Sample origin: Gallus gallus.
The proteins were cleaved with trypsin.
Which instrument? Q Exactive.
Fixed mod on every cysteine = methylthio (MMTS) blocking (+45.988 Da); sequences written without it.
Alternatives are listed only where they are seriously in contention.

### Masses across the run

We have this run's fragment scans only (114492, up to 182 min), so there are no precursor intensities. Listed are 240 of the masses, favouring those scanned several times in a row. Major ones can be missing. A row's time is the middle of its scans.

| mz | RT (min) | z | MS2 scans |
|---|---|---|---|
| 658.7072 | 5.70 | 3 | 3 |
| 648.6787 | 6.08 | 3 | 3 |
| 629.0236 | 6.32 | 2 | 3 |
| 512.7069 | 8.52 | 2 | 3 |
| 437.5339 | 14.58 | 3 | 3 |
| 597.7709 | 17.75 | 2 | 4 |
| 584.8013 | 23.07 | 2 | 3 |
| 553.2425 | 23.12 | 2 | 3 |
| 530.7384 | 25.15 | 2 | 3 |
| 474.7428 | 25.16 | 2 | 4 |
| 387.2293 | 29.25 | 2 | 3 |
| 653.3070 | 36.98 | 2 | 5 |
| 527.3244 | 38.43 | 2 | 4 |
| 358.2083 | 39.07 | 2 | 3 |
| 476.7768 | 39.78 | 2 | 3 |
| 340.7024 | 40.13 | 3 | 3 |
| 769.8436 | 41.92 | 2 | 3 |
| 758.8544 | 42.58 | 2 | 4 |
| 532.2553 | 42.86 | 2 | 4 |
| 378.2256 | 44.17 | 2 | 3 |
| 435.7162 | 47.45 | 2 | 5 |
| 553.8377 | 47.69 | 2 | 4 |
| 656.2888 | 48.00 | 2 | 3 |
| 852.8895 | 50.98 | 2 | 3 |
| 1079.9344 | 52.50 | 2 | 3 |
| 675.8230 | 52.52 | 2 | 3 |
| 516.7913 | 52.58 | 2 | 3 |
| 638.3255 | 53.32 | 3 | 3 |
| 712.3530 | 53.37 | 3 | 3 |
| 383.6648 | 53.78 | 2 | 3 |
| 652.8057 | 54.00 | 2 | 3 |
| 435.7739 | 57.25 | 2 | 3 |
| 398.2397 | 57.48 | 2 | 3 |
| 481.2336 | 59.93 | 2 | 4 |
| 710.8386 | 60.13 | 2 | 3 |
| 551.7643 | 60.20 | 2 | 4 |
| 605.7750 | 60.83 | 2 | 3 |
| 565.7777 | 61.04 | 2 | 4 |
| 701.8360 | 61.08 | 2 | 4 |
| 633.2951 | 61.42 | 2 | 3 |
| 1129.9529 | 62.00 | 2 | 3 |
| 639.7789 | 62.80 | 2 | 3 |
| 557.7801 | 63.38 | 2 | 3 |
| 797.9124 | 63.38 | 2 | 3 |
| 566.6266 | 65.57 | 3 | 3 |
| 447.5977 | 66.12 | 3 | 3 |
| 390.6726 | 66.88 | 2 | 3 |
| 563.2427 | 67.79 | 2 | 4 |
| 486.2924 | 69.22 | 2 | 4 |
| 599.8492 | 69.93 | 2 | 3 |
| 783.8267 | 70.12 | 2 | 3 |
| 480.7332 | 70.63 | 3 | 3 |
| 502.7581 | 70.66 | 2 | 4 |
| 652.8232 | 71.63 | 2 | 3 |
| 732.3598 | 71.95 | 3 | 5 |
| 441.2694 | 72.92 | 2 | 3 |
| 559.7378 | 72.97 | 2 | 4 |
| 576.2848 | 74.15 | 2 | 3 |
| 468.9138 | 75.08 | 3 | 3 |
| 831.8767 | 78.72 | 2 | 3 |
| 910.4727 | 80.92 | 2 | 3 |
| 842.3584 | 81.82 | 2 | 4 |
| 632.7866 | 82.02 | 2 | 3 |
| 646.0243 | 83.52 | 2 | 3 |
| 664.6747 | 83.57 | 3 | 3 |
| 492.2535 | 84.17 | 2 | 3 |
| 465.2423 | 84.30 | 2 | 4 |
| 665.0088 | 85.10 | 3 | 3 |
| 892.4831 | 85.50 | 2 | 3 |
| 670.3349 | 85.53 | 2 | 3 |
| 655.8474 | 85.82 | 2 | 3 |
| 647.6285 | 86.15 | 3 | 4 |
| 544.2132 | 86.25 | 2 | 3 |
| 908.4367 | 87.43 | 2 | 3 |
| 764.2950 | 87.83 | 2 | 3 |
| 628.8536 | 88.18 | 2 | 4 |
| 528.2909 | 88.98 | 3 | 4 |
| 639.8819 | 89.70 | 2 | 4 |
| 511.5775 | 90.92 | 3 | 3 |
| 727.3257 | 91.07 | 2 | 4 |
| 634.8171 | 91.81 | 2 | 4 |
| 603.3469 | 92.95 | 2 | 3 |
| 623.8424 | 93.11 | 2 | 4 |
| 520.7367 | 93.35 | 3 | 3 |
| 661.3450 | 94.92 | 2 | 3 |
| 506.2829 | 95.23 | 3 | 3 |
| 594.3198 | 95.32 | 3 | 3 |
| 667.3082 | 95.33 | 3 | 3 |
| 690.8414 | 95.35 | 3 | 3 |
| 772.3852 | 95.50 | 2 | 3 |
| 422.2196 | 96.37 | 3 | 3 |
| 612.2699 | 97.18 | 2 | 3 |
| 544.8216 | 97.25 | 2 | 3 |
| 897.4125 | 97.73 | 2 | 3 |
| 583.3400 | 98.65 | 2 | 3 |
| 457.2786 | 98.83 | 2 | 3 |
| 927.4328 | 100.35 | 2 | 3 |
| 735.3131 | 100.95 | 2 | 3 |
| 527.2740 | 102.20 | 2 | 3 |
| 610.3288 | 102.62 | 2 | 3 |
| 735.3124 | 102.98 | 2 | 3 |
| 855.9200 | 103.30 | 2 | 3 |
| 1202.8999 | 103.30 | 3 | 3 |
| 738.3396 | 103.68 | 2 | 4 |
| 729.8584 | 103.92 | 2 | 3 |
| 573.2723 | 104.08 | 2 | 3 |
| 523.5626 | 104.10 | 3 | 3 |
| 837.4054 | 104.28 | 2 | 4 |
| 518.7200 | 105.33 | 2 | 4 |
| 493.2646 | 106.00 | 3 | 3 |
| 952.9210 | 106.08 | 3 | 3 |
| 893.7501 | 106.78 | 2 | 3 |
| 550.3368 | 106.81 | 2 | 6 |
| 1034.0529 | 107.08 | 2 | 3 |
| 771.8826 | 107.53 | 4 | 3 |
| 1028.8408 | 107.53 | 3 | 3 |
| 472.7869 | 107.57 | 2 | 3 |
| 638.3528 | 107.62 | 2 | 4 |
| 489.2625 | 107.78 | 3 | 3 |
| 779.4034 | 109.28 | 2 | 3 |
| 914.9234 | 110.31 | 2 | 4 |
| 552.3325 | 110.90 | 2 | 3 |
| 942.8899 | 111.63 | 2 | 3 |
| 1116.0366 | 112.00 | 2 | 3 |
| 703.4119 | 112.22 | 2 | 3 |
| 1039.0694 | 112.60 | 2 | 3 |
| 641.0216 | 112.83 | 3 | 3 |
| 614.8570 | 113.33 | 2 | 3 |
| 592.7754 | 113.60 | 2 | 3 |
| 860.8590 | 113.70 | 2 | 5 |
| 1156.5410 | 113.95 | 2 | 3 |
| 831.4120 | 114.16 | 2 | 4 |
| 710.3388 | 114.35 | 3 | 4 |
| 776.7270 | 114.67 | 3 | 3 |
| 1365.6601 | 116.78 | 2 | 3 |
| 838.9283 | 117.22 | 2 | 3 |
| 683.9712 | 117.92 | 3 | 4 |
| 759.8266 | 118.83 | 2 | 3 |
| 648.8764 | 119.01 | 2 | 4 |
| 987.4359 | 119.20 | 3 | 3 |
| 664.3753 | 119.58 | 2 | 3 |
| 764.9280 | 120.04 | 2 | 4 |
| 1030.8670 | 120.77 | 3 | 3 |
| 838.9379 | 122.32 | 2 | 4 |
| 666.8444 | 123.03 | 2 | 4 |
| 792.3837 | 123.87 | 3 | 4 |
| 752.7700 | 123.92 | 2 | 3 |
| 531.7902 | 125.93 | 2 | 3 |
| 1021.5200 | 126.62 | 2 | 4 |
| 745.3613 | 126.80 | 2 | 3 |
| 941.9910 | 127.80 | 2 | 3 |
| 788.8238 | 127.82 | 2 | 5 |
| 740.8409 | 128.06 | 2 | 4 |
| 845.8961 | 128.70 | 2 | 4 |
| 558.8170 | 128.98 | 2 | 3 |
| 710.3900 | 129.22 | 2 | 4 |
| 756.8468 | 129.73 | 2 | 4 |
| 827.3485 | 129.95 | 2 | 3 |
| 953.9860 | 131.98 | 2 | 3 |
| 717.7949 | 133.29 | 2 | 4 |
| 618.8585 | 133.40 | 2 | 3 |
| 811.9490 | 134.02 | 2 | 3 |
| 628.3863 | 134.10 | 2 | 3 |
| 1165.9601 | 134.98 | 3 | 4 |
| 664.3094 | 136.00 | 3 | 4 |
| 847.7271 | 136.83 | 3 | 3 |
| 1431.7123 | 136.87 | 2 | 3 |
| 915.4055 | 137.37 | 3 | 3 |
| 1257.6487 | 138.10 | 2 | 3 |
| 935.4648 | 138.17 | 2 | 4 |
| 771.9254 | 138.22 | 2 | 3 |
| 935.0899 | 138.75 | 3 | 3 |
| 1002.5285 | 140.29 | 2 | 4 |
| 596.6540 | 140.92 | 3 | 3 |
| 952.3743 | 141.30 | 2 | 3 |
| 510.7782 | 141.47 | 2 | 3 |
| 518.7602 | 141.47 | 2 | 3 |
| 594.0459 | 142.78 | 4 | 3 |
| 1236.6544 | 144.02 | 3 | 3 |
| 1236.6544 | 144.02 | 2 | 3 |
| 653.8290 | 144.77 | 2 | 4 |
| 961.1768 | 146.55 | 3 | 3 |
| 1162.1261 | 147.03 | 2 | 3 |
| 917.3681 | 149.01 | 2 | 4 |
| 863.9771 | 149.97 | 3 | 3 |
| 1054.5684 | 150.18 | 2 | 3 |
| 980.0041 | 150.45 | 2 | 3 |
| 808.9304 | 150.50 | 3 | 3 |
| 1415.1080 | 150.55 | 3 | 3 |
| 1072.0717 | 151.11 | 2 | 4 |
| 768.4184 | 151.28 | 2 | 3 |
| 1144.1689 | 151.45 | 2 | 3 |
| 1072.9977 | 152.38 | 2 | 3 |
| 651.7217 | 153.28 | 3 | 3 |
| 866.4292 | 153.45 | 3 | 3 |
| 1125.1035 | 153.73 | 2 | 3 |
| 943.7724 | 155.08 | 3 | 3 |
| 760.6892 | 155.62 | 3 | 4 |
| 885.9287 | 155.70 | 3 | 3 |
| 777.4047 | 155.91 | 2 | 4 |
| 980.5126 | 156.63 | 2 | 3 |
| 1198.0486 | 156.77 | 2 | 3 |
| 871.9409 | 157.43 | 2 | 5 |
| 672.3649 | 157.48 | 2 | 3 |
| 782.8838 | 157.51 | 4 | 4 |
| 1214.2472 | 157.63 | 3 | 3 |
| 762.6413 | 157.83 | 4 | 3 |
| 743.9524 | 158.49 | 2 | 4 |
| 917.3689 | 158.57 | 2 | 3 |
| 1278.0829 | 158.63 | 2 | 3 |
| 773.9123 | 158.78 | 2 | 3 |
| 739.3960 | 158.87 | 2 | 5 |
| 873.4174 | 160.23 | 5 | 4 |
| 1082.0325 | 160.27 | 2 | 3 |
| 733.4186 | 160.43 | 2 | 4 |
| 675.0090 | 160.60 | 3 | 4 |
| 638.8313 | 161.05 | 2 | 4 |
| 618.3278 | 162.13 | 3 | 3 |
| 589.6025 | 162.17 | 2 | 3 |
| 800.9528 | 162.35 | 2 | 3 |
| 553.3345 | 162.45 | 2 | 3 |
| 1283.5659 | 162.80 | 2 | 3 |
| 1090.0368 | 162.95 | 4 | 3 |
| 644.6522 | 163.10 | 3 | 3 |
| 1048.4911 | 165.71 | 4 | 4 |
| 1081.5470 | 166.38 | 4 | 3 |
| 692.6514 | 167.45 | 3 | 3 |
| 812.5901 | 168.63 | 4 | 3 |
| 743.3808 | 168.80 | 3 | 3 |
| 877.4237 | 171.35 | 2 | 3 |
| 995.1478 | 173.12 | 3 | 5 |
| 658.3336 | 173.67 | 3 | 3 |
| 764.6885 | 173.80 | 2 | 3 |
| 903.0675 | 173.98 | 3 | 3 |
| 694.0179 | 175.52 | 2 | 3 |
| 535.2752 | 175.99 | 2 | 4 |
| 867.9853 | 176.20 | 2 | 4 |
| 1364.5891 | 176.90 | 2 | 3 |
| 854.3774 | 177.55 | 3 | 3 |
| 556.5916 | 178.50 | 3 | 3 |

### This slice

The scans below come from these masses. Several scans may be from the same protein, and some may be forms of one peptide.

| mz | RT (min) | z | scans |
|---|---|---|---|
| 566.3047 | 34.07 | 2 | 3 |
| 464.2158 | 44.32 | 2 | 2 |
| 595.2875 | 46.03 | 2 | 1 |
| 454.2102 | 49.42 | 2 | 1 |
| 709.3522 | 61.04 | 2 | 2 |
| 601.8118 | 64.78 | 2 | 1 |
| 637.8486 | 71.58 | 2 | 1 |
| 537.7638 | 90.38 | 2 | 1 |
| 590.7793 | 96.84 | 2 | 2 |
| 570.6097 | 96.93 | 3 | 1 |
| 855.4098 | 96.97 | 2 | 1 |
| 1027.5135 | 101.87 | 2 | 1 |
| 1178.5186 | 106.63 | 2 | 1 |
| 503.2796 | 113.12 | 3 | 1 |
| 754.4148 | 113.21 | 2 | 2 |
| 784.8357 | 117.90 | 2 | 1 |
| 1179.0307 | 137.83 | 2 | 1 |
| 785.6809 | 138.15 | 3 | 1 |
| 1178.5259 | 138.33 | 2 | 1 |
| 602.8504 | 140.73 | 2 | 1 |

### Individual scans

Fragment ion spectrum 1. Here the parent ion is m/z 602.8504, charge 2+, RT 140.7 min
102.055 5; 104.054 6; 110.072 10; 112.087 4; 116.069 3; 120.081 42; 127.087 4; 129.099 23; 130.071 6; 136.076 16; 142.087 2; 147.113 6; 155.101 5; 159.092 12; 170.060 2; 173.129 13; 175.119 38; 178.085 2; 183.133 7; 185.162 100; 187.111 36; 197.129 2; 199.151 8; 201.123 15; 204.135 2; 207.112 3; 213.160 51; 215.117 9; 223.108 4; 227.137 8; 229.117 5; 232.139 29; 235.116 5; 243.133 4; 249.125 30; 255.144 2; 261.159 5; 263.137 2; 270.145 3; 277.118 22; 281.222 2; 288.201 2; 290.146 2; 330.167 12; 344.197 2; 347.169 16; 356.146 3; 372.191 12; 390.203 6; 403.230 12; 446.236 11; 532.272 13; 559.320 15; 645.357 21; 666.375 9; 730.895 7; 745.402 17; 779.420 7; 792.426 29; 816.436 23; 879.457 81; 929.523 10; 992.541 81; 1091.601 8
Best match: LVISFLELDR
Confidence: 99%
Fragment annotation: 185.162 is a2, 992.541 is y8, 879.457 is y7, 213.160 is b2, 120.081 is imm F, 175.119 is y1, 792.426 is y6, 645.357 is y5, 201.123 is internal-IS, 173.129 is internal-IS-CO, 532.272 is y4, 403.230 is y3, 372.191 is internal-FLE-H2O, 1091.601 is y9, 390.203 is internal-FLE, 229.117 is internal-LD, 102.055 is imm E, 261.159 is internal-FL, 243.133 is internal-LE, 112.087 is imm R-NH3, 290.146 is y2

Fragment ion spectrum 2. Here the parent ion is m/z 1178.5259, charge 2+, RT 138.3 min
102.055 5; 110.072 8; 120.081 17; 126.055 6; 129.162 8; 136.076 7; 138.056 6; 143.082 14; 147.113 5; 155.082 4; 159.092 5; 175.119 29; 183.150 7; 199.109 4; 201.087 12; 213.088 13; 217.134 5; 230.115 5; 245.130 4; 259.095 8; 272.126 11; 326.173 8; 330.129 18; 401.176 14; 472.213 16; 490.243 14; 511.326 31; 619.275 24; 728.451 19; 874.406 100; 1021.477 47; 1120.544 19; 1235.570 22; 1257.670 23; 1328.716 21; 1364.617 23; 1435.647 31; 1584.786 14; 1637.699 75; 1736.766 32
Best match: AAEEAFVSDAEDVFPGTEWER via the M+1 peak
Confidence: 99%
Fragment annotation: 874.406 is y7, 1637.699 is y14, 1021.477 is y8, 1736.766 is b17, 1435.647 is y12, 175.119 is y1, 619.275 is b6, 1364.617 is y11, 1235.570 is y10, 1120.544 is y9, 330.129 is internal-AEE, 120.081 is imm F, 143.082 is b2, 490.243 is y3, 201.087 is internal-AE, 272.126 is b3, 259.095 is internal-EE, 102.055 is imm E, 159.092 is imm W, 217.134 is internal-FP-CO, 245.130 is internal-FP, 155.082 is internal-PG

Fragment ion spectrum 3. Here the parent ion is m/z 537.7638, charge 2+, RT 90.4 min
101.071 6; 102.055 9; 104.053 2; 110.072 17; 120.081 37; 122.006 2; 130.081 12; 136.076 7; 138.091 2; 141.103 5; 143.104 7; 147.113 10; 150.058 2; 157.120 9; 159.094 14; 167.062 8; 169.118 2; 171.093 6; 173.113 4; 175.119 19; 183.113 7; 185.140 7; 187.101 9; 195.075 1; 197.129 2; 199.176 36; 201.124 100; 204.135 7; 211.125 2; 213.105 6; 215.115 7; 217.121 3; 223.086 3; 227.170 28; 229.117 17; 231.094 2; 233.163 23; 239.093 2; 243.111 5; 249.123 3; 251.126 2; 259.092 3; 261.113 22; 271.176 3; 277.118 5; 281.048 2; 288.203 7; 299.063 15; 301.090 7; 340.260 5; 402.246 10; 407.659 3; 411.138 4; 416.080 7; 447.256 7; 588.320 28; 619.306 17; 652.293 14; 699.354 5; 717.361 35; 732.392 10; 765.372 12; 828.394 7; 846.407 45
Best match: DLEEWNLR
Confidence: 99%
Fragment annotation: 201.124 is a2, 846.407 is y6, 717.361 is y5, 588.320 is y4, 175.119 is y1, 229.117 is b2, 159.094 is imm W, 402.246 is y3, 102.055 is imm E, 828.394 is y6-H2O, 288.203 is y2, 699.354 is y5-H2O, 271.176 is y2-NH3, 259.092 is internal-EE, 231.094 is internal-EE-CO

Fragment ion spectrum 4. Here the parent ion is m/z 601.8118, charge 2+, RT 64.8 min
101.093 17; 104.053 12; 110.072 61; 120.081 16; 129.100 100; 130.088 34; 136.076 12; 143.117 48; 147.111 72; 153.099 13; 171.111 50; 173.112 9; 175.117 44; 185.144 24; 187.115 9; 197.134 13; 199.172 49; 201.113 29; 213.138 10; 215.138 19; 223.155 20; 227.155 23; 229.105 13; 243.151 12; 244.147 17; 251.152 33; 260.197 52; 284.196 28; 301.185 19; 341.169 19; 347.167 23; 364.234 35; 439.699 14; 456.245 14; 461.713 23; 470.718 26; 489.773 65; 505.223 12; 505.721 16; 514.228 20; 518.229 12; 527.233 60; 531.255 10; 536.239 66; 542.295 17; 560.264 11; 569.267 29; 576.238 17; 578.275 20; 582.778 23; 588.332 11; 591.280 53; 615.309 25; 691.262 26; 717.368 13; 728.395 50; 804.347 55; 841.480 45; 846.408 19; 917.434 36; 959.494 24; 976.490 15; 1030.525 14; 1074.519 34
Compared with scan 3, the neutral mass is about 128.10 Da heavier. The peaks in common include scan 3's y1, y4, y5 and y6.
Best match: KDLEEWNLR
Confidence: 90%
Fragment annotation: 175.117 is y1, 1074.519 is y8, 615.309 is b5, 959.494 is y7, 846.408 is y6, 717.368 is y5, 588.332 is y4
Probable second peptide in the scan: AVIILDNDGDR (2+, m/z 600.81): 171.111 is b2, 284.196 is b3, 347.167 is y3, 576.238 is y5, 691.262 is y6, 804.347 is y7, 917.434 is y8

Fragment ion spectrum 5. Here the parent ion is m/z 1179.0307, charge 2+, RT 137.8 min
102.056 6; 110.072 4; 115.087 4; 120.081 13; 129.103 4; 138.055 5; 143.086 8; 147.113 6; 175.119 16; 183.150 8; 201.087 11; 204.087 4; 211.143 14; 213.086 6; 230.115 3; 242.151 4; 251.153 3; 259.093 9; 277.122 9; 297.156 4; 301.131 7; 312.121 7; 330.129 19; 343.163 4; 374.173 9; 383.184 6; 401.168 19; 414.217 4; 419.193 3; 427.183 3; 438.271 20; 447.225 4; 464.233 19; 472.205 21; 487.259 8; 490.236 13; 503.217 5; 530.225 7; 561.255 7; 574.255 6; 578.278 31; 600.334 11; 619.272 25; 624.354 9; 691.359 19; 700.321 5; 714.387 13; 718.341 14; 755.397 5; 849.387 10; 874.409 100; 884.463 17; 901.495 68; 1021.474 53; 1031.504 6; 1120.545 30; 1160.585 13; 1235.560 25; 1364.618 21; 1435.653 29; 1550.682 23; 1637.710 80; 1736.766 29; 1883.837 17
Best match: AAEEAFVSDAEDVFPGTEWER via the M+2 peak
Confidence: 99%
Fragment annotation: 874.409 is y7, 1637.710 is y14, 1021.474 is y8, 1120.545 is y9, 1736.766 is b17, 1435.653 is y12, 619.272 is b6, 1550.682 is y13, 1364.618 is y11, 472.205 is b5, 401.168 is b4, 330.129 is internal-AEE, 1883.837 is y16, 175.119 is y1, 718.341 is b7, 120.081 is imm F, 490.236 is y3, 201.087 is internal-AE, 259.093 is internal-EE, 312.121 is internal-AEE-H2O, 102.056 is imm E, 115.087 is a2, 447.225 is internal-EAFV

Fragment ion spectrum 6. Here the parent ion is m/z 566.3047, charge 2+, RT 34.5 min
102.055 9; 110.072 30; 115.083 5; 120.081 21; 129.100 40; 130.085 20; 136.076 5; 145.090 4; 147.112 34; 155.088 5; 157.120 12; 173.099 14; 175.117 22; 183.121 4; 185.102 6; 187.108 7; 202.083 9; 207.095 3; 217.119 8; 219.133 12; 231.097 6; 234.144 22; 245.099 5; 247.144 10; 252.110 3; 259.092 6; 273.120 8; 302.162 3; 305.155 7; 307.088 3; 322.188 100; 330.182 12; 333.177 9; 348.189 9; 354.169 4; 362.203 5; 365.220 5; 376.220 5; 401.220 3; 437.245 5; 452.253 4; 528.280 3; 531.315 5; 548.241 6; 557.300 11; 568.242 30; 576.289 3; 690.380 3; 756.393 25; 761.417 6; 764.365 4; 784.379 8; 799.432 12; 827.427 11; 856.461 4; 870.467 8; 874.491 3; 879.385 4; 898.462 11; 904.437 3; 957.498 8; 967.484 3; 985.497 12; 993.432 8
Best match: RLEELDAASK
Confidence: 99%
Fragment annotation: 147.112 is y1, 756.393 is b6, 234.144 is y2, 130.085 is y1-NH3, 799.432 is a7, 985.497 is b9, 557.300 is p-H2O++, 898.462 is b8, 827.427 is b7, 102.055 is imm E, 217.119 is y2-NH3, 957.498 is y9-H2O, 870.467 is a8, 376.220 is y4, 528.280 is b4, 967.484 is b9-H2O

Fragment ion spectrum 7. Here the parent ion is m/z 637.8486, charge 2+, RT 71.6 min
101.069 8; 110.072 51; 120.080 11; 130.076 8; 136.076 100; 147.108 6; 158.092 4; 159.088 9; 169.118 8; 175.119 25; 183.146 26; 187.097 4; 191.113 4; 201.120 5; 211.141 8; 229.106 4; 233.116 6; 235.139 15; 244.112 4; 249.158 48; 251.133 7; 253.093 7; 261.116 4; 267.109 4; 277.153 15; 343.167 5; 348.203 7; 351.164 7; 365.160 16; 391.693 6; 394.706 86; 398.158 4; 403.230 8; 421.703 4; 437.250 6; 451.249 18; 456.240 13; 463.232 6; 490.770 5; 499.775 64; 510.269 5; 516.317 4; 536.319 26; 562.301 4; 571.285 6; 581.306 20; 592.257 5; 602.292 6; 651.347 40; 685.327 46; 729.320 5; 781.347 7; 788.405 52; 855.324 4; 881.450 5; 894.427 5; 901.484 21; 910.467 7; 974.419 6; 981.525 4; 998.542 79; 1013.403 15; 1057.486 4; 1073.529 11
Best match: IYPLHDVYVR
Confidence: 99%
Fragment annotation: 136.076 is imm Y, 394.706 is y6++, 998.542 is y8, 499.775 is y8++, 788.405 is y6, 110.072 is imm H, 249.158 is a2, 651.347 is y5, 536.319 is y4, 175.119 is y1, 901.484 is y7, 581.306 is y9++, 451.249 is y7++, 277.153 is b2, 253.093 is internal-HD, 348.203 is internal-PLH, 463.232 is internal-PLHD, 437.250 is y3, 490.770 is y8-H2O++, 562.301 is internal-PLHDV, 158.092 is y1-NH3

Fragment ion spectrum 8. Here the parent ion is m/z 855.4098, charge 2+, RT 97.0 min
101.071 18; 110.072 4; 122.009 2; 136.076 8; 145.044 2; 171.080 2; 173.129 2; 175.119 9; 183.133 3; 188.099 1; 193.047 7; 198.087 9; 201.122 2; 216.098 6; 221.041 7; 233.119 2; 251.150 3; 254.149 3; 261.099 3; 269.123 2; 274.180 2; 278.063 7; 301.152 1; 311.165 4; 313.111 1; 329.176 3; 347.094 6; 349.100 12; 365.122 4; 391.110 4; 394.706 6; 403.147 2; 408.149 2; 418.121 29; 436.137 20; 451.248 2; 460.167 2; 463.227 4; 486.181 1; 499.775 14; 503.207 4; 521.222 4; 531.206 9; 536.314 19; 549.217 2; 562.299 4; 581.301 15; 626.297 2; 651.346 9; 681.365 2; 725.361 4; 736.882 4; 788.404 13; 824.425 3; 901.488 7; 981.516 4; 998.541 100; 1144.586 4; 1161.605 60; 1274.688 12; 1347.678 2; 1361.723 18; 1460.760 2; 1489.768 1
Against scan 7, the neutral mass is about 435.12 Da heavier. The peaks in common include scan 7's y4, y5, y6, y7, y7++, y8, y8++ and y9++.
Best match: ACQSIYPLHDVYVR
Confidence: 99%
Fragment annotation: 998.541 is y8, 1161.605 is y9, 418.121 is b4-H2O, 436.137 is b4, 536.314 is y4, 101.071 is imm Q, 1361.723 is y11, 581.301 is y9++, 499.775 is y8++, 788.404 is y6, 349.100 is b3, 1274.688 is y10, 198.087 is internal-QS-H2O, 651.346 is y5, 531.206 is b5-H2O, 175.119 is y1, 136.076 is imm Y, 221.041 is b2, 193.047 is a2, 901.488 is y7, 278.063 is internal-CQ, 216.098 is internal-QS, 725.361 is internal-PLHDVY, 736.882 is y12-NH3++, 521.222 is a5, 110.072 is imm H, 1144.586 is y9-NH3, 463.227 is internal-PLHD, 981.516 is y8-NH3, 562.299 is internal-PLHDV, 251.150 is internal-LH, 549.217 is b5, 201.122 is internal-SI, 681.365 is y11++, 451.248 is y7++, 173.129 is internal-SI-CO, 1489.768 is y12

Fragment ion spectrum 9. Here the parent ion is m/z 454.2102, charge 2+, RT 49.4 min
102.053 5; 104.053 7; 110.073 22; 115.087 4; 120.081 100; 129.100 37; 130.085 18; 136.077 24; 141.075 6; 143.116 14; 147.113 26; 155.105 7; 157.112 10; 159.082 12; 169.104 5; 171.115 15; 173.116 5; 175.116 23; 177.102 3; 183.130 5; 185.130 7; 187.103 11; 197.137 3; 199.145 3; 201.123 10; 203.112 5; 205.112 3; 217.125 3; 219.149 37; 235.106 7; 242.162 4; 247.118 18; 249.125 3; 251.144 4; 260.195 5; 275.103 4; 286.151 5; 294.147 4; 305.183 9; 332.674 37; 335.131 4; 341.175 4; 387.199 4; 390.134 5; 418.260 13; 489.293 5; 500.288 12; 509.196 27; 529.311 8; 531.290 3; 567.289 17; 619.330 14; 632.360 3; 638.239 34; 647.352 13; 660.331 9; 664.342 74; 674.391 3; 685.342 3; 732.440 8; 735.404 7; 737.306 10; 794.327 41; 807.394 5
Best match: LGVEGCQR
Confidence: 99%
Fragment annotation: 794.327 is y7, 638.239 is y5, 509.196 is y4, 171.115 is b2, 143.116 is a2, 737.306 is y6, 102.053 is imm E, 286.151 is y2-NH3

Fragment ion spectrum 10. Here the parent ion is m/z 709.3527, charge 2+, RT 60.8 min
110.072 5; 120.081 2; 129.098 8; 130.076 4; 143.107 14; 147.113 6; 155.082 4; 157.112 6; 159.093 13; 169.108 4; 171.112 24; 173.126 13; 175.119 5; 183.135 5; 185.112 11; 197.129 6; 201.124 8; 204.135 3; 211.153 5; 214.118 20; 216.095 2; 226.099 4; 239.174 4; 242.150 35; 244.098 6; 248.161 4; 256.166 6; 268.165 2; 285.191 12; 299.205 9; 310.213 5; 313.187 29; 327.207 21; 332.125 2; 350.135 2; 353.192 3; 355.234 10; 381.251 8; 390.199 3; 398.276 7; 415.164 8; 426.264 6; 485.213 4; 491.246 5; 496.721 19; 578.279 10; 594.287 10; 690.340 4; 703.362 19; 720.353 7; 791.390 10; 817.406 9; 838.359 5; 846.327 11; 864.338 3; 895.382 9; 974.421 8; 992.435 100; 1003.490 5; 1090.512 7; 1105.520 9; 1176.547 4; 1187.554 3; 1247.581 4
Best match: VAAALPGMESTQDK
Confidence: 99%
Fragment annotation: 992.435 is y9, 242.150 is b3, 313.187 is b4, 171.112 is b2, 214.118 is internal-AAA, 496.721 is y9++, 285.191 is a4, 578.279 is y5, 1105.520 is y10, 895.382 is y8, 415.164 is internal-PGME, 974.421 is y9-H2O, 256.166 is internal-AAL, 147.113 is y1, 491.246 is y4, 838.359 is y7, 1176.547 is y11, 155.082 is internal-PG, 390.199 is y3, 268.165 is internal-LPG

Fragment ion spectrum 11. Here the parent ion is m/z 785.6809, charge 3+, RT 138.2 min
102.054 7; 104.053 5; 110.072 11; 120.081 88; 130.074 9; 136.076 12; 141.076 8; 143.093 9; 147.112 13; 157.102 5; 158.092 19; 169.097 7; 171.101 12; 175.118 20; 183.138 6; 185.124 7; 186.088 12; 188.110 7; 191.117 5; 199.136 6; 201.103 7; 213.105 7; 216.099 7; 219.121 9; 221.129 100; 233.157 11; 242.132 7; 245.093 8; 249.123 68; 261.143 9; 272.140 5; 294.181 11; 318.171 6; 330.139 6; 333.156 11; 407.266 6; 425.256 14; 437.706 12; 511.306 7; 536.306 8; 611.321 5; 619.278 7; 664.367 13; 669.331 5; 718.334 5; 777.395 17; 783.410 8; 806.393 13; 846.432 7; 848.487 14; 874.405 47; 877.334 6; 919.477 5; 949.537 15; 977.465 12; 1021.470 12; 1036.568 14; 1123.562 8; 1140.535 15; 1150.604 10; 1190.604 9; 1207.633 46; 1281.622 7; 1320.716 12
Best match: AAEEAFVSDAEDVFPGTEWER
Confidence: 70%
Fragment annotation: 120.081 is imm F, 874.405 is y7, 175.118 is y1, 158.092 is y1-NH3, 437.706 is y7++, 1021.470 is y8, 102.054 is imm E, 619.278 is b6, 718.334 is b7
Probable second peptide in the scan: NAFACFDEEASGFIHEDHLR (3+, m/z 785.34): 186.088 is b2, 333.156 is b3, 669.331 is y5, 806.393 is y6, 919.477 is y7, 1123.562 is y9

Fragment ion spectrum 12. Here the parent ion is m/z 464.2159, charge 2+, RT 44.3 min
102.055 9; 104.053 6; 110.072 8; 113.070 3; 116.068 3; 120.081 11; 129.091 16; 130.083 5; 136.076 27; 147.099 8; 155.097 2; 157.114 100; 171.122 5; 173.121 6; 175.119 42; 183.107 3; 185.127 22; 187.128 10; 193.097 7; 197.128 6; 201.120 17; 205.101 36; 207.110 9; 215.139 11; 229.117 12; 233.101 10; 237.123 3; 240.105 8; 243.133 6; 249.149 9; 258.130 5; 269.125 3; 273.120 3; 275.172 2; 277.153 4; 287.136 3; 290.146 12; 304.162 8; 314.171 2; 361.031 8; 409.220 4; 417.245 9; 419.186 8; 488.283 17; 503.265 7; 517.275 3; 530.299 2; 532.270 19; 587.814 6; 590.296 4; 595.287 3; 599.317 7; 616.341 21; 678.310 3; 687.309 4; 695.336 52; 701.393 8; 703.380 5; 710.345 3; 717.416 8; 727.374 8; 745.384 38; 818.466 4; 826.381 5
Best match: TMYLEDR
Confidence: 99%
Fragment annotation: 695.336 is y5, 175.119 is y1, 205.101 is a2, 136.076 is imm Y, 532.270 is y4, 290.146 is y2, 102.055 is imm E, 419.186 is y3, 104.053 is imm M, 258.130 is y4-NH3++, 826.381 is y6, 273.120 is y2-NH3, 678.310 is y5-NH3

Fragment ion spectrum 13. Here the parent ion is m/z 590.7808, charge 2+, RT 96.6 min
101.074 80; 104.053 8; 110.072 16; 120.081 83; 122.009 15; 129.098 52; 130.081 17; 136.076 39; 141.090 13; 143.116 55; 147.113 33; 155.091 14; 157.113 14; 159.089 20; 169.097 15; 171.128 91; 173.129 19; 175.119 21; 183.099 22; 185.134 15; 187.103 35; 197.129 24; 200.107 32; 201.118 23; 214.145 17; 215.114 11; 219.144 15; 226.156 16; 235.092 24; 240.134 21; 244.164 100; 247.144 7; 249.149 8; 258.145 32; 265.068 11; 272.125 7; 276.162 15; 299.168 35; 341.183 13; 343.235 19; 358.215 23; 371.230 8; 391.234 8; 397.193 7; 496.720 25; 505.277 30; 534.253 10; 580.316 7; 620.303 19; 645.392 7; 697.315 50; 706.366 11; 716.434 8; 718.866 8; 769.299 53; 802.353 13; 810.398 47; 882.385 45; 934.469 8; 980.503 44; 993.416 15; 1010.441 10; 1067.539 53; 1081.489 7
Best match: VAQLCDFNPK
Confidence: 99%
Fragment annotation: 244.164 is y2, 120.081 is imm F, 143.116 is a2, 769.299 is y6, 882.385 is y7, 299.168 is b3, 147.113 is y1, 505.277 is y4, 496.720 is y8-H2O++, 620.303 is y5, 226.156 is y2-H2O, 993.416 is y8-NH3, 341.183 is y3-NH3, 1010.441 is y8, 1081.489 is y9
Probable second peptide in the scan: ISGLIYEETR (2+, m/z 590.82): 175.119 is y1, 258.145 is b3, 371.230 is b4, 534.253 is y4, 697.315 is y5, 810.398 is y6, 980.503 is y8, 1067.539 is y9

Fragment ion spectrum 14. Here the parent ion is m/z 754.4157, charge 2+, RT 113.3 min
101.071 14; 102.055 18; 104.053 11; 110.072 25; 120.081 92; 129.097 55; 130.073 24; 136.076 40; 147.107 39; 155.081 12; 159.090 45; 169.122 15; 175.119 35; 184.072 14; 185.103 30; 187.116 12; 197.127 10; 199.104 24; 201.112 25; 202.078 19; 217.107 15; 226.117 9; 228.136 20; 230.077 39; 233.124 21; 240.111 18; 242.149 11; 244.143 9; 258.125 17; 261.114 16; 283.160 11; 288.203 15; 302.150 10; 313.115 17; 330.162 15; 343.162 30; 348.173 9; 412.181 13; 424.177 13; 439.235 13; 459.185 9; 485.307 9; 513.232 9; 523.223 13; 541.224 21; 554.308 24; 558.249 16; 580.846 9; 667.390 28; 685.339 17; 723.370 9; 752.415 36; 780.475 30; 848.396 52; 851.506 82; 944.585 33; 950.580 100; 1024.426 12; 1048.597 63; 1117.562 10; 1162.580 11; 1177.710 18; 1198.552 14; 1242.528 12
Best match: GGSEQVVALLHEIR
Confidence: 99%
Fragment annotation: 950.580 is y8, 851.506 is y7, 175.119 is y1, 780.475 is y6, 667.390 is y5, 110.072 is imm H, 554.308 is y4, 541.224 is b6-NH3, 1177.710 is y10, 102.055 is imm E, 313.115 is b4-H2O, 558.249 is b6, 288.203 is y2, 101.071 is imm Q, 184.072 is b3-H2O, 459.185 is b5, 580.846 is y10-NH3++

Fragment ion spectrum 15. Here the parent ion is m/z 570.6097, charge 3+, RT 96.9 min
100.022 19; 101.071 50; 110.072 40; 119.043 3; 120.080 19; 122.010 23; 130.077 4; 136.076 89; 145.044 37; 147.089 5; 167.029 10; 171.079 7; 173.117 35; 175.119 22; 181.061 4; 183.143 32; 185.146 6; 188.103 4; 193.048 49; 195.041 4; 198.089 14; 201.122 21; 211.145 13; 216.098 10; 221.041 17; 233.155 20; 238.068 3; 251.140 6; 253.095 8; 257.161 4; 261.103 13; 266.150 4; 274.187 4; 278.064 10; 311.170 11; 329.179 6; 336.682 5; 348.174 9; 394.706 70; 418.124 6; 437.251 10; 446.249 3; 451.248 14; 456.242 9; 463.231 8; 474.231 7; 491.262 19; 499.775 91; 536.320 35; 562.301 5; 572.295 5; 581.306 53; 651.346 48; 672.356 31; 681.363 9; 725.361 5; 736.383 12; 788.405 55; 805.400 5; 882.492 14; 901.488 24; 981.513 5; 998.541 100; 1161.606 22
Same neutral mass as scan 8, at another charge and at about the same time. Recurring here: scan 8's y6, y7, y7++, y8, y8++, y9, y9++ and y11++.
Best match: ACQSIYPLHDVYVR
Confidence: 99%
Fragment annotation: 998.541 is y8, 499.775 is y8++, 136.076 is imm Y, 394.706 is y6++, 788.405 is y6, 581.306 is y9++, 101.071 is imm Q, 193.048 is a2, 651.346 is y5, 110.072 is imm H, 536.320 is y4, 672.356 is y11-H2O++, 901.488 is y7, 175.119 is y1, 1161.606 is y9, 201.122 is internal-SI, 491.262 is y8-NH3++, 221.041 is b2, 451.248 is y7++, 198.089 is internal-QS-H2O, 211.145 is internal-PL, 736.383 is y12-H2O++, 311.170 is internal-QSI-H2O, 278.064 is internal-CQ, 216.098 is internal-QS, 437.251 is y3, 681.363 is y11++, 253.095 is internal-HD, 463.231 is internal-PLHD, 418.124 is b4-H2O, 329.179 is internal-QSI, 725.361 is internal-PLHDVY, 562.301 is internal-PLHDV, 981.513 is y8-NH3, 274.187 is y2, 188.103 is internal-QS-CO, 257.161 is y2-NH3

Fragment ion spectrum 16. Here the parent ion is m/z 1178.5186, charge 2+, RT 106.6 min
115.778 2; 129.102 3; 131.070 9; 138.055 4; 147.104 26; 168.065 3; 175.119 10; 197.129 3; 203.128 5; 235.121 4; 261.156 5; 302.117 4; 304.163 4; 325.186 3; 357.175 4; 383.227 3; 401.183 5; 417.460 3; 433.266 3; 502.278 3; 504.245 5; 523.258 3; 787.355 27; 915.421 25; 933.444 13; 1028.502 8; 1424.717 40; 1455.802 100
Best match: GDGDGDGSAAEPWLLQPGEAEER
Confidence: 90%
Fragment annotation: 1424.717 is y12, 787.355 is y7, 915.421 is y8, 175.119 is y1, 1028.502 is y9, 504.245 is y4, 304.163 is y2

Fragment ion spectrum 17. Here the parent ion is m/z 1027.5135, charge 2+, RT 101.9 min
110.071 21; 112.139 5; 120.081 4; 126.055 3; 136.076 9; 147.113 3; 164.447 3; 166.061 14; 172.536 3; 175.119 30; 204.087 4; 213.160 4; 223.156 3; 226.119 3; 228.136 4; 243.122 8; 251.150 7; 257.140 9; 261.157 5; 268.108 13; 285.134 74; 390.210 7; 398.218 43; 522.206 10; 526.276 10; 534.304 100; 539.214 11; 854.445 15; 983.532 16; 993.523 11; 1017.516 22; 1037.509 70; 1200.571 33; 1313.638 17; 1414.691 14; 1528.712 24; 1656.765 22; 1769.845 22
Best match: FHLQNTLYPQYDPVYR
Confidence: 99%
Fragment annotation: 534.304 is y4, 285.134 is b2, 1037.509 is y8, 398.218 is b3, 1200.571 is y9, 175.119 is y1, 1017.516 is b8, 110.071 is imm H, 1313.638 is y10, 854.445 is b7, 1414.691 is y11, 526.276 is b4, 136.076 is imm Y, 257.140 is a2, 251.150 is internal-HL, 120.081 is imm F, 226.119 is internal-PQ, 223.156 is internal-HL-CO

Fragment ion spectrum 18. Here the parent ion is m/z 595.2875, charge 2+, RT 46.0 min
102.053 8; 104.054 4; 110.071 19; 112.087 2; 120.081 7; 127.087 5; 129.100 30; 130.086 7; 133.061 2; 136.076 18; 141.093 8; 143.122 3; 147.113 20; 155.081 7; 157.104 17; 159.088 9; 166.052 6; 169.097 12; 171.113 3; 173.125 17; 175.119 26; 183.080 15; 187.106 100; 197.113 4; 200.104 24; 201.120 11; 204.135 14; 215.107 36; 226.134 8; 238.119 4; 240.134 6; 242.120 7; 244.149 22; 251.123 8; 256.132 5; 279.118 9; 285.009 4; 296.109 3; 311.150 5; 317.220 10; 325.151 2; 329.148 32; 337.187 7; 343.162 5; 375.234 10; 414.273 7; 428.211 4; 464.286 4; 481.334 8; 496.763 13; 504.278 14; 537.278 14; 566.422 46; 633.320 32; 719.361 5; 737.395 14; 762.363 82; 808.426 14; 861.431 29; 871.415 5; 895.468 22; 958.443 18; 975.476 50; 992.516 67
Best match: DVNVEEETVR
Confidence: 99%
Fragment annotation: 187.106 is a2, 762.363 is y6, 975.476 is y8, 329.148 is b3, 633.320 is y5, 861.431 is y7, 175.119 is y1, 958.443 is y8-NH3, 504.278 is y4, 375.234 is y3, 343.162 is internal-NVE, 428.211 is b4, 112.087 is imm R-NH3, 325.151 is internal-NVE-H2O

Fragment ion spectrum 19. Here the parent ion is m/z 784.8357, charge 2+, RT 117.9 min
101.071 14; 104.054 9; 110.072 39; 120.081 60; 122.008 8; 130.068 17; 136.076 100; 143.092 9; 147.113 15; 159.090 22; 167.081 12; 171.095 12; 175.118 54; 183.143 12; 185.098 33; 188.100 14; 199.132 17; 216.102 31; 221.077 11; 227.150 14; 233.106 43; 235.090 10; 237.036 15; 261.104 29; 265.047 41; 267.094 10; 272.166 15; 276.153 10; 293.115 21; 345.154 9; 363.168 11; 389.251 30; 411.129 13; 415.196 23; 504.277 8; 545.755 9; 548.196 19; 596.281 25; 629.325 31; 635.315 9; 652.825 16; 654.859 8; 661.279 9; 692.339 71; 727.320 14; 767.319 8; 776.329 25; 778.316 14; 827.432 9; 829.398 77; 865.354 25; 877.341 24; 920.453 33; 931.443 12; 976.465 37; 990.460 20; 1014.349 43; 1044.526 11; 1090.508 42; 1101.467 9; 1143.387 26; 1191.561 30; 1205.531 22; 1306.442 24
Best match: N[+0.9840]CLTNFHGMDLTR
Confidence: 99%
Fragment annotation: 829.398 is y7, 692.339 is y6, 120.081 is imm F, 175.118 is y1, 1090.508 is y9, 110.072 is imm H, 976.465 is y8, 389.251 is y3, 1191.561 is y10, 776.329 is p-NH3++, 596.281 is y10++, 877.341 is b7, 415.196 is y7++, 652.825 is y11++, 237.036 is a2, 727.320 is y12++, 363.168 is internal-TNF, 345.154 is internal-TNF-H2O, 104.054 is imm M, 635.315 is y5, 545.755 is y9++, 504.277 is y4

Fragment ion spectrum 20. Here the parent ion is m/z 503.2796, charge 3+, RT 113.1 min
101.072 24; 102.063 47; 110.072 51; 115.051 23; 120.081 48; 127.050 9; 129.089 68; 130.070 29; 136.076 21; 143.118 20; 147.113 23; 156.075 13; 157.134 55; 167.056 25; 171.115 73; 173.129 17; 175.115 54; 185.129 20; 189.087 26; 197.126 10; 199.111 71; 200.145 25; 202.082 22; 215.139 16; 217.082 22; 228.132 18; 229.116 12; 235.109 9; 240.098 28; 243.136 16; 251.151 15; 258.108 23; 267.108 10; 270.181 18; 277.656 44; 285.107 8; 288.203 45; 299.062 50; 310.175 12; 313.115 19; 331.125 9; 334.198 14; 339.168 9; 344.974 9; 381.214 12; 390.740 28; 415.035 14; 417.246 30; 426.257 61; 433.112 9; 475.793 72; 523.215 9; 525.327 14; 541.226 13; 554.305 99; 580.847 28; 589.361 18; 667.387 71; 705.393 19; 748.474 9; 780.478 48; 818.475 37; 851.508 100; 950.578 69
Same neutral mass as scan 14, at another charge and at about the same time. Shared peaks include scan 14's y2, y4, y5, y6, y7 and y8.
Best match: GGSEQVVALLHEIR
Confidence: 99%
Fragment annotation: 851.508 is y7, 554.305 is y4, 475.793 is y8++, 667.387 is y5, 950.578 is y8, 426.257 is y7++, 157.134 is internal-AL-CO, 110.072 is imm H, 780.478 is y6, 288.203 is y2, 277.656 is y4++, 417.246 is y3, 390.740 is y6++, 580.847 is y10-NH3++, 240.098 is internal-EQ-H2O, 189.087 is internal-SE-CO, 101.072 is imm Q, 258.108 is internal-EQ, 115.051 is b2, 217.082 is internal-SE, 202.082 is b3, 185.129 is internal-AL, 313.115 is b4-H2O, 270.181 is internal-VVA, 228.132 is internal-QV, 589.361 is y10++, 243.136 is internal-EI, 215.139 is internal-EI-CO, 251.151 is internal-LH, 334.198 is y5++, 525.327 is y9++, 541.226 is b6-NH3, 267.108 is internal-HE, 331.125 is b4

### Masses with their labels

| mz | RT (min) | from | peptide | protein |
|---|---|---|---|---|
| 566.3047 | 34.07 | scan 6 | RLEELDAASK | Clathrin light chain (Q5ZKH1) |
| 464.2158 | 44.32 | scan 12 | TMYLEDR | RAB6A |
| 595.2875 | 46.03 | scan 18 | DVNVEEETVR | CYBC1 |
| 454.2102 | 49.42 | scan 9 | LGVEGCQR | EXOSC6 |
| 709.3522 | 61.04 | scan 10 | VAAALPGMESTQDK | RAB6A |
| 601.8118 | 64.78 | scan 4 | KDLEEWNLR | Clathrin light chain (Q5ZKH1) |
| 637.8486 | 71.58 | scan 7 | IYPLHDVYVR | RPS3A |
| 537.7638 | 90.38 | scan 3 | DLEEWNLR | Clathrin light chain (Q5ZKH1) |
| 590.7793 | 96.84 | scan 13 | VAQLCDFNPK | Clathrin light chain (Q5ZKH1) |
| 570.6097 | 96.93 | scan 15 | ACQSIYPLHDVYVR | RPS3A |
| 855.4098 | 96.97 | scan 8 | ACQSIYPLHDVYVR | RPS3A |
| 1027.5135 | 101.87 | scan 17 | FHLQNTLYPQYDPVYR | NIPBL |
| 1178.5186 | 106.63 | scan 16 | GDGDGDGSAAEPWLLQPGEAEER | EXOSC6 |
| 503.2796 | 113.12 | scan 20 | GGSEQVVALLHEIR | CYBC1 |
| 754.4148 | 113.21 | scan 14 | GGSEQVVALLHEIR | CYBC1 |
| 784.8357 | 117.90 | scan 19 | N[+0.9840]CLTNFHGMDLTR | RPS3A |
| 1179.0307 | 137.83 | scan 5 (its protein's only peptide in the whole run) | AAEEAFVSDAEDVFPGTEWER via the M+2 peak | CLTA (rests on one peptide) |
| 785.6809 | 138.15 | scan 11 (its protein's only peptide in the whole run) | AAEEAFVSDAEDVFPGTEWER (uncertain) | CLTA, if the peptide is right (rests on one peptide) |
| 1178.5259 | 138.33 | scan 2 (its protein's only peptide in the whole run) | AAEEAFVSDAEDVFPGTEWER via the M+1 peak | CLTA (rests on one peptide) |
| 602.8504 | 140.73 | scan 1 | LVISFLELDR | CYBC1 |

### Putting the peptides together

- Scans 1, 14, 18 and 20: 3 peptides of Essential for reactive oxygen species protein (CYBC1, A0A8V1AM90). These scans cover residues 95-118 and 156-165 of its 189 residues.
- Scans 3, 4, 6 and 13: 4 peptides of Clathrin light chain (RCJMB04_10n18, Q5ZKH1). These scans cover residues 112-121, 133-141 and 176-185 of its 259 residues.
- Scans 7, 8, 15 and 19: 3 peptides of Small ribosomal subunit protein eS1 (RPS3A, A0A8V0XXX0). These scans cover residues 95-107 and 200-213 of its 294 residues.
- Scans 9 and 16: 2 peptides of Exosome component 6 (EXOSC6, A0A8V1A5A0). These scans cover residues 193-215 and 253-260 of its 279 residues.
- Scans 10 and 12: 2 peptides of Ras-related protein Rab-6A (RAB6A, Q1KME6). These scans cover residues 54-60 and 170-183 of its 208 residues.